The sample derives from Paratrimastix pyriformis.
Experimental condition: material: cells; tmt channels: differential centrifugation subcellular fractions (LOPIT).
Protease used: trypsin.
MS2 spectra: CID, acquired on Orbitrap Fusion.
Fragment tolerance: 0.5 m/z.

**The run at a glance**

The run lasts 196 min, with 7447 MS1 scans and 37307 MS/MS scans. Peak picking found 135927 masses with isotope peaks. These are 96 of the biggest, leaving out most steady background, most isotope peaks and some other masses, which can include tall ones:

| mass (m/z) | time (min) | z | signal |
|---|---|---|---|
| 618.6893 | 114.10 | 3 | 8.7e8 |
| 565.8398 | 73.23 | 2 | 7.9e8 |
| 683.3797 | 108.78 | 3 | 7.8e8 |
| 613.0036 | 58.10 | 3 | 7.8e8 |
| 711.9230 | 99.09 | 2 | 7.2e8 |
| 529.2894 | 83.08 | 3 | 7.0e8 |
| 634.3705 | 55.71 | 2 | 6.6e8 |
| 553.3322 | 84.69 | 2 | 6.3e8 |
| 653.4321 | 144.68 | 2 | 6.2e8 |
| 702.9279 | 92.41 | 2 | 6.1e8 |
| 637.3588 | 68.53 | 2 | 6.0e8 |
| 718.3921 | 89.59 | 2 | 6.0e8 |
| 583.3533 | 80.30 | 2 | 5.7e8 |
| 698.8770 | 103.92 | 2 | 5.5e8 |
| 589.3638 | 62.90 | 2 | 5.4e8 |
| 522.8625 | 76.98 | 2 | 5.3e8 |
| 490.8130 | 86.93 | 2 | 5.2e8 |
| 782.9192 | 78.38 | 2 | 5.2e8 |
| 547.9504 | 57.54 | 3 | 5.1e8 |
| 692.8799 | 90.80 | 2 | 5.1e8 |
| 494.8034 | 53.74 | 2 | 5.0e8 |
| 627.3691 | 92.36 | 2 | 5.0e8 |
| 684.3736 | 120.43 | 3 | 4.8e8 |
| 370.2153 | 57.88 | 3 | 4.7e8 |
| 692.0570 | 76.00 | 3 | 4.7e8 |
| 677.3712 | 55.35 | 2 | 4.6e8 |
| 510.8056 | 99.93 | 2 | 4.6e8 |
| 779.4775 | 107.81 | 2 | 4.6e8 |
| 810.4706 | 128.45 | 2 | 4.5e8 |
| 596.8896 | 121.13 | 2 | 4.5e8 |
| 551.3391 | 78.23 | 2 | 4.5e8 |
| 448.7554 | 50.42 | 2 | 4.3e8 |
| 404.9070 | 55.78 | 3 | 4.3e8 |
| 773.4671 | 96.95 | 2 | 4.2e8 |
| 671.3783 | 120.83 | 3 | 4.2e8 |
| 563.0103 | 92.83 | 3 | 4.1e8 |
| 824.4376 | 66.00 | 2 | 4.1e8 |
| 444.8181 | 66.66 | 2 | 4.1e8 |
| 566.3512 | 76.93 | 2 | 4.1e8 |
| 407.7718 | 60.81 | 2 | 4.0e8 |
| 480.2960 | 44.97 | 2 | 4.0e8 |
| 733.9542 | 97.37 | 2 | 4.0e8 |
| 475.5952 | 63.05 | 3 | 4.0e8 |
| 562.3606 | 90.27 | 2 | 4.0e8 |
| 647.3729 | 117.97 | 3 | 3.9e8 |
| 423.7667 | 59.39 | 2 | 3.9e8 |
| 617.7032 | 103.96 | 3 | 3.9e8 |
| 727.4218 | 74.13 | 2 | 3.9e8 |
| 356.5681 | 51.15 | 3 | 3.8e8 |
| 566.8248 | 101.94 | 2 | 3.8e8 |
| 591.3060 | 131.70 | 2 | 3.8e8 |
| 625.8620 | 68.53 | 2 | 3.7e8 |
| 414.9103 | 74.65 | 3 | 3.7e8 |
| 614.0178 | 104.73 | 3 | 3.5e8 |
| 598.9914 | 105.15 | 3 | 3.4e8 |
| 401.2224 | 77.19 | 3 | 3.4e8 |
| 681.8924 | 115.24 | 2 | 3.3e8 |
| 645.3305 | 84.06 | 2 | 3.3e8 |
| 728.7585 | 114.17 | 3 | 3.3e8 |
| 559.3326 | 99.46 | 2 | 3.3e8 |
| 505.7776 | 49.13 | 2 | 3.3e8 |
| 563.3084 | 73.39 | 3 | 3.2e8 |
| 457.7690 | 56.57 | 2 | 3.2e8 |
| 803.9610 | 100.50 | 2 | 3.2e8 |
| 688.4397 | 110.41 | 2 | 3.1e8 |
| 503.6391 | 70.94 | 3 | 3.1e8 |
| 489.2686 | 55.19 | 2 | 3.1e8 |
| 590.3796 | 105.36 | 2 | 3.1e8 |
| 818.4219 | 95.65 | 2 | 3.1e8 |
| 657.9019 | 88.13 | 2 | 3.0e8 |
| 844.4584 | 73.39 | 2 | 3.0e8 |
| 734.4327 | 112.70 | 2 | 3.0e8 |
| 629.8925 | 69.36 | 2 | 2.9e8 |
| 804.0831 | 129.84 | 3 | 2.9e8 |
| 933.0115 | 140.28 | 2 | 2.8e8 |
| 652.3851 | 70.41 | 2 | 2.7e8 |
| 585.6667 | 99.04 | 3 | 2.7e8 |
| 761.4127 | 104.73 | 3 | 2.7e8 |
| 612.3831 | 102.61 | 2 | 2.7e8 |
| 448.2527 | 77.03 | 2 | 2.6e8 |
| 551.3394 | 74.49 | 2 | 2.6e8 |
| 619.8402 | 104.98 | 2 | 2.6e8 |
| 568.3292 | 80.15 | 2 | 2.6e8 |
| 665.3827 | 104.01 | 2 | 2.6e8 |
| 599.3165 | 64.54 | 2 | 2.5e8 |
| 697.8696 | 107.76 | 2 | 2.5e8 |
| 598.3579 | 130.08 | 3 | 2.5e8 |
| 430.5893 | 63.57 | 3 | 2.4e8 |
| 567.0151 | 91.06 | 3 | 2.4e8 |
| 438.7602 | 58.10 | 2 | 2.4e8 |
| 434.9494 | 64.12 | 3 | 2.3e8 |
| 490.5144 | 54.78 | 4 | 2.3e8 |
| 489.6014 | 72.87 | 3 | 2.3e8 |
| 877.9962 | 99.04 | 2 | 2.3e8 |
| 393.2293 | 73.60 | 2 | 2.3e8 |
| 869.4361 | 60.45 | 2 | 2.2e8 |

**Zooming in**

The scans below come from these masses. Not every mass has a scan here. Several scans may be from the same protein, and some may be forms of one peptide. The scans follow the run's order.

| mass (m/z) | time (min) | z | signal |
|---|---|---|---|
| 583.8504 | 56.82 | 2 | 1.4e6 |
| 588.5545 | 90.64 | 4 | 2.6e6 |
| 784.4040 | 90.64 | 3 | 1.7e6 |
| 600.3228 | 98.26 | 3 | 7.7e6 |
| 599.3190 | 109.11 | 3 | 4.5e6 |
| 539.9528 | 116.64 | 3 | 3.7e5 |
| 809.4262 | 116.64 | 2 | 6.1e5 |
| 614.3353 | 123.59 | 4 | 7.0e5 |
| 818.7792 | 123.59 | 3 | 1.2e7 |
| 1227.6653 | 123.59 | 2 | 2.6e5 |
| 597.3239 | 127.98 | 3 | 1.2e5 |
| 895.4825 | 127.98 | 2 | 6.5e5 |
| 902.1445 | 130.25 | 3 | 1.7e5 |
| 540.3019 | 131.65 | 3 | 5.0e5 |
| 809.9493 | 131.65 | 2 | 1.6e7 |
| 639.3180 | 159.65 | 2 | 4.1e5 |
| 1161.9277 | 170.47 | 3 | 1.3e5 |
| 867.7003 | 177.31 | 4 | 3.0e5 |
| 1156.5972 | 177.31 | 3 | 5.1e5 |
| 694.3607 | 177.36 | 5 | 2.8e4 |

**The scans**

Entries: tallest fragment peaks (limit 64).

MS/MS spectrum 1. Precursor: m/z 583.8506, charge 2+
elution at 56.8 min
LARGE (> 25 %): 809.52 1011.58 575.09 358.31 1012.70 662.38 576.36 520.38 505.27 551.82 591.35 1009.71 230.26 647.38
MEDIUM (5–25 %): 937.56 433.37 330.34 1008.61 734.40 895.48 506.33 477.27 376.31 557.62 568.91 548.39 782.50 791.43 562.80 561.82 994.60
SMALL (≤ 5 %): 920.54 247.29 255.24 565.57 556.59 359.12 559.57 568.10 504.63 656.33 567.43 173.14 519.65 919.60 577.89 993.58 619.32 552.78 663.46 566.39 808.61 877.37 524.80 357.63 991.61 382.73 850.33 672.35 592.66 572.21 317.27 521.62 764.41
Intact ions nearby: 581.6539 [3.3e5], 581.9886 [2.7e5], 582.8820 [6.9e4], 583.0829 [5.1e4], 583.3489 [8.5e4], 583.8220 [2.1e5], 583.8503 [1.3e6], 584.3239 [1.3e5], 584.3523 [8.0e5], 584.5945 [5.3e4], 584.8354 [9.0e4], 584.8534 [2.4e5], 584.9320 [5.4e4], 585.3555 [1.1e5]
Peptide call: [+229.1629]-QFAASGK[+229.1629]
Probability correct: 0.99
Source protein: Pyruvate:ferredoxin oxidoreductase (PAPYR_5359, A0ABQ8UHW7)
Annotation: {"376.31": "y1", "433.37": "y2", "520.38": "y3", "591.35": "y4", "662.38": "y5", "809.52": "y6", "505.27": "b2", "576.36": "b3", "647.38": "b4", "734.40": "b5", "791.43": "b6", "330.34": "a1", "477.27": "a2", "548.39": "a3", "358.31": "b1 or y1-H2O", "575.09": "prec-H2O²⁺", "506.33": "b2 M+1", "663.46": "y5 M+1"}

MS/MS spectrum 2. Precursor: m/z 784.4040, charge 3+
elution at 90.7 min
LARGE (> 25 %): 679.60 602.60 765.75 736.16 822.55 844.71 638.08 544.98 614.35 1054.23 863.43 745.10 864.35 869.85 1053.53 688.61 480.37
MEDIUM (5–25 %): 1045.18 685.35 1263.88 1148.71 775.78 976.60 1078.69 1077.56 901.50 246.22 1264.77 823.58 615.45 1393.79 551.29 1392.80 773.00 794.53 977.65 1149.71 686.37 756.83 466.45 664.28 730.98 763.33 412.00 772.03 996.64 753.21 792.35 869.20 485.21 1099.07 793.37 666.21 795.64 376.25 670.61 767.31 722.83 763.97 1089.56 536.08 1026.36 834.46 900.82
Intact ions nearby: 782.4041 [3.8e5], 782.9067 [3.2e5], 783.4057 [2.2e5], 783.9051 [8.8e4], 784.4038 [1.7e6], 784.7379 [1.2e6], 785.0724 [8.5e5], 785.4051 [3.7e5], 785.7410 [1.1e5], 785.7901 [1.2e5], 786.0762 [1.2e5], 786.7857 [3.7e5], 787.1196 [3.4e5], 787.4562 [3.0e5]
Peptide call: [+229.1629]-AALEAHHEDATLAQIW[+3.9949]DAR
Probability correct: 0.90
Source protein: Pyruvate:ferredoxin oxidoreductase (PAPYR_5359, A0ABQ8UHW7)
Annotation: {"246.22": "y2", "551.29": "y4", "664.28": "y5", "792.35": "y6", "863.43": "y7", "976.60": "y8", "1077.56": "y9", "1148.71": "y10", "1392.80": "y12", "765.75": "y13²⁺", "869.85": "y15²⁺", "1026.36": "y18²⁺", "485.21": "b3", "614.35": "b4", "685.35": "b5", "822.55": "b6", "412.00": "b6²⁺", "480.37": "b7²⁺", "544.98": "b8²⁺", "602.60": "b9²⁺", "638.08": "b10²⁺", "688.61": "b11²⁺", "745.10": "b12²⁺", "844.71": "b14²⁺", "900.82": "b15²⁺", "1053.53": "b17²⁺", "679.60": "b11-H2O²⁺", "736.16": "b12-H2O²⁺", "794.53": "a6", "615.45": "b4 M+1", "823.58": "b6 M+1", "977.65": "y8 M+1", "1149.71": "y10 M+1", "1393.79": "y12 M+1"}

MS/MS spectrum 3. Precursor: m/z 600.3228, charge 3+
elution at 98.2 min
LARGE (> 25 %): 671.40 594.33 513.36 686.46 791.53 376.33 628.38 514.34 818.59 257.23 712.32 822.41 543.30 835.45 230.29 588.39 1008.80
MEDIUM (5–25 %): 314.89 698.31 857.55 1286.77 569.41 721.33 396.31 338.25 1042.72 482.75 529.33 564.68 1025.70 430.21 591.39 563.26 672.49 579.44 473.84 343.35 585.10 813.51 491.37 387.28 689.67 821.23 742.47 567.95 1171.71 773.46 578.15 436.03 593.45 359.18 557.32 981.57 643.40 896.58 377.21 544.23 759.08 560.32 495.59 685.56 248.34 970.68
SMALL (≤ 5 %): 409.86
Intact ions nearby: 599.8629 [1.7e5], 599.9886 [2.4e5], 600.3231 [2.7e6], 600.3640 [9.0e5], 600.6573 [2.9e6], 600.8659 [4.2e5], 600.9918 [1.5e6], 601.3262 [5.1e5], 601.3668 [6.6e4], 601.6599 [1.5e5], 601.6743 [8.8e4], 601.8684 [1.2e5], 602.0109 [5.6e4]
Peptide call: [+229.1629]-EALQFW[+3.9949]YDHK[+229.1629]
Probability correct: 0.90
Source protein: Pyruvate:ferredoxin oxidoreductase (PAPYR_5359, A0ABQ8UHW7)
Annotation: {"376.33": "y1", "513.36": "y2", "257.23": "y2²⁺", "628.38": "y3", "314.89": "y3²⁺", "791.53": "y4", "396.31": "y4²⁺", "981.57": "y5", "491.37": "y5²⁺", "564.68": "y6²⁺", "685.56": "y8²⁺", "721.33": "y9²⁺", "359.18": "b1", "430.21": "b2", "543.30": "b3", "671.40": "b4", "818.59": "b5", "409.86": "b5²⁺", "1171.71": "b7", "1286.77": "b8", "712.32": "b9²⁺", "773.46": "y4-H2O", "643.40": "a4", "594.33": "prec-H2O³⁺", "377.21": "y1 M+1", "544.23": "b3 M+1", "672.49": "b4 M+1"}

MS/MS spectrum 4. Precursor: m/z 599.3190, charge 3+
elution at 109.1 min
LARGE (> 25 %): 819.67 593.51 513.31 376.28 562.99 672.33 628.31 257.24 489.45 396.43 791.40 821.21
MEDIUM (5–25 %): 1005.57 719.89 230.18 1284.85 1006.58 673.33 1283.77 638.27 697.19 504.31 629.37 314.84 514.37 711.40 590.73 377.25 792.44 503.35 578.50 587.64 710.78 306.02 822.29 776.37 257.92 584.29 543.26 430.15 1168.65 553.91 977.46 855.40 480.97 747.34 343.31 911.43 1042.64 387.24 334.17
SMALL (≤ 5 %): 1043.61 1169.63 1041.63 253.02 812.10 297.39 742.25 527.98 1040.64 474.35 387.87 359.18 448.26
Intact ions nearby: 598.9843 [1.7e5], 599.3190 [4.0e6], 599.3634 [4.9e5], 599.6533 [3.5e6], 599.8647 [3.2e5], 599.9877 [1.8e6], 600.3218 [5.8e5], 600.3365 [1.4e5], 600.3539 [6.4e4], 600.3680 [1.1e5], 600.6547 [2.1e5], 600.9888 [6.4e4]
Compared with scan 3, the neutral mass is about 3.01 Da lighter. Recurring here: scan 3's b3, y1, y2, y2²⁺, y3, y3²⁺, y4 and y4²⁺. Moved by the same mass, divided by the ion's charge: that scan's b7 to 1168.65, y5²⁺ to 489.45, y6²⁺ to 562.99.
Peptide call: [+229.1629]-EALQ[+0.9840]FWYDHK[+229.1629]
Probability correct: 0.99
Source protein: Pyruvate:ferredoxin oxidoreductase (PAPYR_5359, A0ABQ8UHW7)
Annotation: {"376.28": "y1", "513.31": "y2", "257.24": "y2²⁺", "628.31": "y3", "314.84": "y3²⁺", "791.40": "y4", "396.43": "y4²⁺", "977.46": "y5", "489.45": "y5²⁺", "562.99": "y6²⁺", "359.18": "b1", "430.15": "b2", "543.26": "b3", "672.33": "b4", "1005.57": "b6", "503.35": "b6²⁺", "1168.65": "b7", "553.91": "y6-H2O²⁺", "593.51": "prec-H2O³⁺", "377.25": "y1 M+1", "514.37": "y2 M+1", "629.37": "y3 M+1", "673.33": "b4 M+1", "792.44": "y4 M+1", "1006.58": "b6 M+1", "1169.63": "b7 M+1"}

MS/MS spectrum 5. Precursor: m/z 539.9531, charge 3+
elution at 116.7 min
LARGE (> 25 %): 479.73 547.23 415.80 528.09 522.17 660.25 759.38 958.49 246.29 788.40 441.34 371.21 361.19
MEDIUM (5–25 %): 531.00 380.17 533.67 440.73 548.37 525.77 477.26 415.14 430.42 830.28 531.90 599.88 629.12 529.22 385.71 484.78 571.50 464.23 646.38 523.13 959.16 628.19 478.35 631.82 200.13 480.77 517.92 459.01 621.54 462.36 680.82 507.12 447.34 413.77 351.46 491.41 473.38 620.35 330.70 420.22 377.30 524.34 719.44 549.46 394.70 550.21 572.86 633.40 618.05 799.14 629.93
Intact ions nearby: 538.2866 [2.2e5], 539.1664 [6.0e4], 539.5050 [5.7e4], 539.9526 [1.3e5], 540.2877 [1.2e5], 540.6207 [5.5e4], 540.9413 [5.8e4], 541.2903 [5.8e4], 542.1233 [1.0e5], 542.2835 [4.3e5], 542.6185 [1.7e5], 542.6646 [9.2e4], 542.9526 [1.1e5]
Peptide call: [+229.1629]-EDATLAQIWDAR
Probability correct: 0.99
Source protein: Pyruvate:ferredoxin oxidoreductase (PAPYR_5359, A0ABQ8UHW7)
Annotation: {"246.29": "y2", "361.19": "y3", "547.23": "y4", "660.25": "y5", "330.70": "y5²⁺", "788.40": "y6", "394.70": "y6²⁺", "430.42": "y7²⁺", "572.86": "y10²⁺", "646.38": "b4", "759.38": "b5", "415.80": "b6²⁺", "958.49": "b7", "479.73": "b7²⁺", "620.35": "b9-H2O²⁺", "548.37": "y4 M+1"}

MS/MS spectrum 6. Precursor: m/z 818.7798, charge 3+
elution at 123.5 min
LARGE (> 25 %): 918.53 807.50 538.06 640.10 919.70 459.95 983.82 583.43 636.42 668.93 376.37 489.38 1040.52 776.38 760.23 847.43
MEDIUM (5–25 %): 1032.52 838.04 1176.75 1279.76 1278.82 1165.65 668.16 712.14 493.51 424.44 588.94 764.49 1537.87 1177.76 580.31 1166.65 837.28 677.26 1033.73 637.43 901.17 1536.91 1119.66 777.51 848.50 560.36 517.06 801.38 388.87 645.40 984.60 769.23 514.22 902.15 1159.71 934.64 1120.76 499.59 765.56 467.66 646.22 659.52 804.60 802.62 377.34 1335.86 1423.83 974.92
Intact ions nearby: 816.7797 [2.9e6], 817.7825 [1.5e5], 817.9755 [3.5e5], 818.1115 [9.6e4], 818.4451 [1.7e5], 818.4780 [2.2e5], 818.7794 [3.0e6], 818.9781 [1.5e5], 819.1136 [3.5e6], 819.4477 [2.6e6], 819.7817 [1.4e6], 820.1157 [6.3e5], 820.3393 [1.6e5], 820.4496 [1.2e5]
Peptide call: [+229.1629]-GNIYVASC[+57.0215]AIGSNPGQFLK[+229.1629]
Probability correct: 0.99
Source protein: Pyruvate:ferredoxin oxidoreductase (PAPYR_5359, A0ABQ8UHW7)
Annotation: {"376.37": "y1", "489.38": "y2", "636.42": "y3", "764.49": "y4", "918.53": "y6", "459.95": "y6²⁺", "1032.52": "y7", "517.06": "y7²⁺", "1119.66": "y8", "560.36": "y8²⁺", "1176.75": "y9", "588.94": "y9²⁺", "645.40": "y10²⁺", "514.22": "b3", "677.26": "b4", "776.38": "b5", "388.87": "b5²⁺", "847.43": "b6", "424.44": "b6²⁺", "934.64": "b7", "1165.65": "b9", "583.43": "b9²⁺", "1278.82": "b10", "640.10": "b10²⁺", "1335.86": "b11", "668.16": "b11²⁺", "712.14": "b12²⁺", "1536.91": "b13", "769.23": "b13²⁺", "983.82": "b17²⁺", "1040.52": "b18²⁺", "901.17": "b16-H2O²⁺", "377.34": "y1 M+1", "637.43": "y3 M+1", "765.56": "y4 M+1", "777.51": "b5 M+1", "848.50": "b6 M+1", "919.70": "y6 M+1", "1120.76": "y8 M+1", "1166.65": "b9 M+1", "1177.76": "y9 M+1"}

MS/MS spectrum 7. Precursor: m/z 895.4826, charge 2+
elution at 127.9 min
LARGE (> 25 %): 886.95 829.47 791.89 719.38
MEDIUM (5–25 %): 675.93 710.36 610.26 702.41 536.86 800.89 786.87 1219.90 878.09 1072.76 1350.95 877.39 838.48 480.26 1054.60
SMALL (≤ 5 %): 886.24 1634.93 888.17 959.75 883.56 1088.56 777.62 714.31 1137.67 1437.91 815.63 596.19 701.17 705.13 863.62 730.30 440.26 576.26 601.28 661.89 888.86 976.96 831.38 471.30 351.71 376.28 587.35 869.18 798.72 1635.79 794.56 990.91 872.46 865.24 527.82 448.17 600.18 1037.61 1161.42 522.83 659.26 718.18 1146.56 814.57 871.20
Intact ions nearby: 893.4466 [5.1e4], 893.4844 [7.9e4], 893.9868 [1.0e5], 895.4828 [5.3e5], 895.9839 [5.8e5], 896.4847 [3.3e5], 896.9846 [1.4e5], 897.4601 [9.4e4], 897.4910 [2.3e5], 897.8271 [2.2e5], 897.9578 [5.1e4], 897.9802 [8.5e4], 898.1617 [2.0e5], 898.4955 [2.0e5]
Peptide call: [+229.1629]-K[+229.1629]DLGSIFMSYGN
Probability correct: 0.99
Source protein: Pyruvate:ferredoxin oxidoreductase (PAPYR_5359, A0ABQ8UHW7)
Annotation: {"440.26": "y4", "831.38": "y7", "1088.56": "y10", "587.35": "b1", "702.41": "b2", "815.63": "b3", "959.75": "b5", "1072.76": "b6", "536.86": "b6²⁺", "1219.90": "b7", "1350.95": "b8", "675.93": "b8²⁺", "1437.91": "b9", "719.38": "b9²⁺", "800.89": "b10²⁺", "829.47": "b11²⁺", "886.95": "prec-H2O²⁺"}

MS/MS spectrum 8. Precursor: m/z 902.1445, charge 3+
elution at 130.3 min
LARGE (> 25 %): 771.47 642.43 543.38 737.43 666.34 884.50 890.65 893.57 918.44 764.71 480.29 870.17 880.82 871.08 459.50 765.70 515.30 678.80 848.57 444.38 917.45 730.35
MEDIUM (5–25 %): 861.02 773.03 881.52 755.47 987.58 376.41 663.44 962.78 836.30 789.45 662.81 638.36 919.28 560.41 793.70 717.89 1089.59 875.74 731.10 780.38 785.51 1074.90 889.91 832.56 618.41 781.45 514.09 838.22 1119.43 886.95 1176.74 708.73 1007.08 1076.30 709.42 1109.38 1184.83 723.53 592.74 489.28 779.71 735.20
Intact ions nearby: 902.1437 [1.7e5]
Compared with scan 6, this peptide measures about 250.09 Da heavier. Shared peaks include scan 6's y1, y2, y4, y6 and y9. Moved by the same mass, divided by the ion's charge: scan 6's b7 to 1184.83 (b9 here), b9²⁺ to 708.73 (b11²⁺ here), b11²⁺ to 793.70 (b13²⁺ here).
Peptide call: [+229.1629]-SYGNIYVASC[+57.0215]AIGSNPGQFLK[+229.1629]
Probability correct: 0.65
Source protein: Pyruvate:ferredoxin oxidoreductase (PAPYR_5359, A0ABQ8UHW7), if the peptide is right
Annotation: {"376.41": "y1", "489.28": "y2", "764.71": "y4", "918.44": "y6", "1176.74": "y9", "889.91": "y15²⁺", "480.29": "b2", "1184.83": "b9", "708.73": "b11²⁺", "793.70": "b13²⁺", "919.28": "y6 M+1"}

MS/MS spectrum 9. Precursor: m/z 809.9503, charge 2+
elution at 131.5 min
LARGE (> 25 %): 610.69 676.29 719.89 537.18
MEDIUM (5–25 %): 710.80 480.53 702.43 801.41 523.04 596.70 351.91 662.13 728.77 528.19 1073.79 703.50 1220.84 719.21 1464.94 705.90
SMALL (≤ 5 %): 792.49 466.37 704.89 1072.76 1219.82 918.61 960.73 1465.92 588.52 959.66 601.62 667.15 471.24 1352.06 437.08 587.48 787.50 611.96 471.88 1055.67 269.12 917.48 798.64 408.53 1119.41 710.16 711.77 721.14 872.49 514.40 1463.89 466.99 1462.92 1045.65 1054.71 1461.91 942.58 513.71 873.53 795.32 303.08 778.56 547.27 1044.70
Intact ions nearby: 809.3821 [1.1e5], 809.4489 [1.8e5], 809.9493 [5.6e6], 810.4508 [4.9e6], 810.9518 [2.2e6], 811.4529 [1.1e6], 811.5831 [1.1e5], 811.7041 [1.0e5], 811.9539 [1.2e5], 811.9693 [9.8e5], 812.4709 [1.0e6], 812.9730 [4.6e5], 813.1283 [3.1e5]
Compared with scan 7, this peptide measures about 171.06 Da lighter. The peaks in common include that scan's b1, b2, b5, b6, b6²⁺, b7 and b8²⁺. Moved by the same mass: scan 7's y4 to 269.12 (y2 here), y10 to 917.48 (y8 here).
Peptide call: [+229.1629]-K[+229.1629]DLGSIFMSY
Probability correct: 0.99
Source protein: Pyruvate:ferredoxin oxidoreductase (PAPYR_5359, A0ABQ8UHW7)
Annotation: {"269.12": "y2", "547.27": "y4", "917.48": "y8", "587.48": "b1", "702.43": "b2", "959.66": "b5", "480.53": "b5²⁺", "1072.76": "b6", "537.18": "b6²⁺", "1219.82": "b7", "610.69": "b7²⁺", "676.29": "b8²⁺", "719.89": "b9²⁺", "798.64": "b3-NH3", "1055.67": "b6-NH3", "787.50": "a3", "703.50": "b2 M+1"}

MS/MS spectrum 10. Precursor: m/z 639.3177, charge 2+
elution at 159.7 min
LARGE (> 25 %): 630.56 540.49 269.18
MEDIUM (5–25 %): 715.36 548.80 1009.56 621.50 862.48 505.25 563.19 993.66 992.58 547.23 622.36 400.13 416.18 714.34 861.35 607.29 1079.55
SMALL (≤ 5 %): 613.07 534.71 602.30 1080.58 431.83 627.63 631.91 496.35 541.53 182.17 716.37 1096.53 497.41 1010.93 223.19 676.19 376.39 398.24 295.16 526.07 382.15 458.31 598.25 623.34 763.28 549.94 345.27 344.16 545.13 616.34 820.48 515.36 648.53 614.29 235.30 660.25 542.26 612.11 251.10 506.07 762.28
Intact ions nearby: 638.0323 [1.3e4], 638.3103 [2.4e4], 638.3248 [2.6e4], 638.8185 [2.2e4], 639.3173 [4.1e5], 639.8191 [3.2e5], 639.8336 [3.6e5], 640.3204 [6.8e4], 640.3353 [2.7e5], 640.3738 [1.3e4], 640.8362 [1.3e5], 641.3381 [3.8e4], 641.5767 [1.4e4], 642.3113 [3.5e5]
Peptide call: [+229.1629]-DLGSIFM[+15.9949]SY
Probability correct: 0.99
Source protein: Pyruvate:ferredoxin oxidoreductase (PAPYR_5359, A0ABQ8UHW7)
Annotation: {"182.17": "y1", "269.18": "y2", "416.18": "y3", "563.19": "y4", "602.30": "b4", "715.36": "b5", "862.48": "b6", "1009.56": "b7", "1096.53": "b8", "1079.55": "b8-NH3", "630.56": "prec-H2O²⁺", "716.37": "b5 M+1", "1080.58": "b8-NH3 M+1"}

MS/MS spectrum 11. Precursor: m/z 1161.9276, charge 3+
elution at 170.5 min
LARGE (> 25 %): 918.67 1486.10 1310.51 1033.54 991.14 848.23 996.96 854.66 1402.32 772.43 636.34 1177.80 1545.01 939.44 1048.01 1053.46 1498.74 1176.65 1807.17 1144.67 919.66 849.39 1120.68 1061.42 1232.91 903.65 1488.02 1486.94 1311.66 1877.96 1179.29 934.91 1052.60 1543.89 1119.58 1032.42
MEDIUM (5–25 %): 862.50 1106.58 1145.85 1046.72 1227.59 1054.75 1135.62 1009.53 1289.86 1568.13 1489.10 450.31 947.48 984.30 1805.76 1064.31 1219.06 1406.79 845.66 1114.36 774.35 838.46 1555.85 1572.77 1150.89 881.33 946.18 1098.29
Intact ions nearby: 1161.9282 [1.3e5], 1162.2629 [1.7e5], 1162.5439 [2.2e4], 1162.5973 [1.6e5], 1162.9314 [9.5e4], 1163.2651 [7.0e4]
Against scan 6, the neutral mass is about 1029.44 Da heavier. Recurring here: scan 6's y3, y6, y7, y8 and y9. Shifted by that mass, divided by the ion's charge: scan 6's b3 to 1543.89 (b12 here), b5 to 1805.76 (b14 here), b5²⁺ to 903.65 (b14²⁺ here), b6²⁺ to 939.44 (b15²⁺ here), b9²⁺ to 1098.29 (b18²⁺ here).
Peptide call: [+229.1629]-DLGSIFM[+15.9949]SYGNIYVASC[+57.0215]AIGSNPGQFLK[+229.1629]
Probability correct: 0.90
Source protein: Pyruvate:ferredoxin oxidoreductase (PAPYR_5359, A0ABQ8UHW7)
Annotation: {"636.34": "y3", "918.67": "y6", "1032.42": "y7", "1119.58": "y8", "1176.65": "y9", "1289.86": "y10", "862.50": "b6", "1009.53": "b7", "1543.89": "b12", "1805.76": "b14", "903.65": "b14²⁺", "939.44": "b15²⁺", "1098.29": "b18²⁺", "1053.46": "b17-H2O²⁺", "919.66": "y6 M+1"}

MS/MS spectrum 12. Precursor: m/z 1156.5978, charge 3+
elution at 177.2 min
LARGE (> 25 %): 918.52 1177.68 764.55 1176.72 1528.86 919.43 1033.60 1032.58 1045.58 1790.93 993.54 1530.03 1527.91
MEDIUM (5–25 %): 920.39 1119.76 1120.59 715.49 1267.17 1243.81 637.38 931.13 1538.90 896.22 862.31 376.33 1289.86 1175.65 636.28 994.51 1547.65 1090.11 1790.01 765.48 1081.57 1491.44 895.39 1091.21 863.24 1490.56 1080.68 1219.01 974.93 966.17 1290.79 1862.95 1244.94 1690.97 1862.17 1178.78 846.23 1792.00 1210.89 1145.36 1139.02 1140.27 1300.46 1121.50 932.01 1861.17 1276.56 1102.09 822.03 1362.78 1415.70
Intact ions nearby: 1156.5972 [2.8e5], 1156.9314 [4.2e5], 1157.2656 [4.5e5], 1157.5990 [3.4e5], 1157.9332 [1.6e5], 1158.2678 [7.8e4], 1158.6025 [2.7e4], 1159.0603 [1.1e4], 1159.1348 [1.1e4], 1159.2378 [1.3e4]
Relative to scan 11, the neutral mass is about 15.99 Da lighter. The peaks in common include that scan's y6, y7, y8, y9 and y10. Shifted by that mass, divided by the ion's charge: that scan's b7 to 993.54, b12 to 1527.91, b14 to 1790.01, b14²⁺ to 895.39, b15²⁺ to 931.13.
Peptide call: [+229.1629]-DLGSIFMSYGNIYVASC[+57.0215]AIGSNPGQFLK[+229.1629]
Probability correct: 0.99
Source protein: Pyruvate:ferredoxin oxidoreductase (PAPYR_5359, A0ABQ8UHW7)
Annotation: {"376.33": "y1", "764.55": "y4", "918.52": "y6", "1032.58": "y7", "1119.76": "y8", "1176.72": "y9", "1289.86": "y10", "715.49": "b5", "993.54": "b7", "1080.68": "b8", "1243.81": "b9", "1527.91": "b12", "1690.97": "b13", "1790.01": "b14", "895.39": "b14²⁺", "1861.17": "b15", "931.13": "b15²⁺", "974.93": "b16²⁺", "1090.11": "b18²⁺", "1219.01": "b21²⁺", "1490.56": "b26²⁺", "1045.58": "b17-H2O²⁺", "765.48": "y4 M+1", "919.43": "y6 M+1", "994.51": "b7 M+1", "1244.94": "b9 M+1", "1290.79": "y10 M+1", "1862.17": "b15 M+1"}

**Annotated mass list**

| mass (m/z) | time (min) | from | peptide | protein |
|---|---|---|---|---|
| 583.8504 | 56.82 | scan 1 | [+229.1629]-QFAASGK[+229.1629] | Pyruvate:ferredoxin oxidoreductase (A0ABQ8UHW7) |
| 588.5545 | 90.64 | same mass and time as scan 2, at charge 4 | [+229.1629]-AALEAHHEDATLAQIW[+3.9949]DAR | Pyruvate:ferredoxin oxidoreductase (A0ABQ8UHW7) |
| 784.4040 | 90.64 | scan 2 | [+229.1629]-AALEAHHEDATLAQIW[+3.9949]DAR | Pyruvate:ferredoxin oxidoreductase (A0ABQ8UHW7) |
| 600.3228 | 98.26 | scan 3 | [+229.1629]-EALQFW[+3.9949]YDHK[+229.1629] | Pyruvate:ferredoxin oxidoreductase (A0ABQ8UHW7) |
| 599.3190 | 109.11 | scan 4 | [+229.1629]-EALQ[+0.9840]FWYDHK[+229.1629] | Pyruvate:ferredoxin oxidoreductase (A0ABQ8UHW7) |
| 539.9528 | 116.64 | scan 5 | [+229.1629]-EDATLAQIWDAR | Pyruvate:ferredoxin oxidoreductase (A0ABQ8UHW7) |
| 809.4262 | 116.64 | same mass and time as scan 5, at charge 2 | [+229.1629]-EDATLAQIWDAR | Pyruvate:ferredoxin oxidoreductase (A0ABQ8UHW7) |
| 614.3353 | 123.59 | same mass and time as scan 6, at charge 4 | [+229.1629]-GNIYVASC[+57.0215]AIGSNPGQFLK[+229.1629] | Pyruvate:ferredoxin oxidoreductase (A0ABQ8UHW7) |
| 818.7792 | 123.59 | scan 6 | [+229.1629]-GNIYVASC[+57.0215]AIGSNPGQFLK[+229.1629] | Pyruvate:ferredoxin oxidoreductase (A0ABQ8UHW7) |
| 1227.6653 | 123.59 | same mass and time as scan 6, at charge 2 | [+229.1629]-GNIYVASC[+57.0215]AIGSNPGQFLK[+229.1629] | Pyruvate:ferredoxin oxidoreductase (A0ABQ8UHW7) |
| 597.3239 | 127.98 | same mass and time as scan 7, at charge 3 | [+229.1629]-K[+229.1629]DLGSIFMSYGN | Pyruvate:ferredoxin oxidoreductase (A0ABQ8UHW7) |
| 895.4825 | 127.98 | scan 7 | [+229.1629]-K[+229.1629]DLGSIFMSYGN | Pyruvate:ferredoxin oxidoreductase (A0ABQ8UHW7) |
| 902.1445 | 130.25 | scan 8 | [+229.1629]-SYGNIYVASC[+57.0215]AIGSNPGQFLK[+229.1629] (uncertain) | Pyruvate:ferredoxin oxidoreductase (A0ABQ8UHW7), if the peptide is right |
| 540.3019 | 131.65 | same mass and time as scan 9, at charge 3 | [+229.1629]-K[+229.1629]DLGSIFMSY | Pyruvate:ferredoxin oxidoreductase (A0ABQ8UHW7) |
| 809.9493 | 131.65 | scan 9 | [+229.1629]-K[+229.1629]DLGSIFMSY | Pyruvate:ferredoxin oxidoreductase (A0ABQ8UHW7) |
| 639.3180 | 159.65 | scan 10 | [+229.1629]-DLGSIFM[+15.9949]SY | Pyruvate:ferredoxin oxidoreductase (A0ABQ8UHW7) |
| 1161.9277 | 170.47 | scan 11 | [+229.1629]-DLGSIFM[+15.9949]SYGNIYVASC[+57.0215]AIGSNPGQFLK[+229.1629] | Pyruvate:ferredoxin oxidoreductase (A0ABQ8UHW7) |
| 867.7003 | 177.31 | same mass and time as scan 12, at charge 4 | [+229.1629]-DLGSIFMSYGNIYVASC[+57.0215]AIGSNPGQFLK[+229.1629] | Pyruvate:ferredoxin oxidoreductase (A0ABQ8UHW7) |
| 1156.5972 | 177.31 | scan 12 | [+229.1629]-DLGSIFMSYGNIYVASC[+57.0215]AIGSNPGQFLK[+229.1629] | Pyruvate:ferredoxin oxidoreductase (A0ABQ8UHW7) |
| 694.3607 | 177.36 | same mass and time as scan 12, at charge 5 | [+229.1629]-DLGSIFMSYGNIYVASC[+57.0215]AIGSNPGQFLK[+229.1629] | Pyruvate:ferredoxin oxidoreductase (A0ABQ8UHW7) |

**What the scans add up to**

- Scans 1, 2, 3, 4, 5, 6, 7, 9, 10, 11 and 12: 9 peptides of Pyruvate:ferredoxin oxidoreductase (PAPYR_5359, A0ABQ8UHW7). These scans cover residues 915-924, 939-957, 1020-1026 and 1031-1059 of its 1200 residues. Scan 8 may belong here too.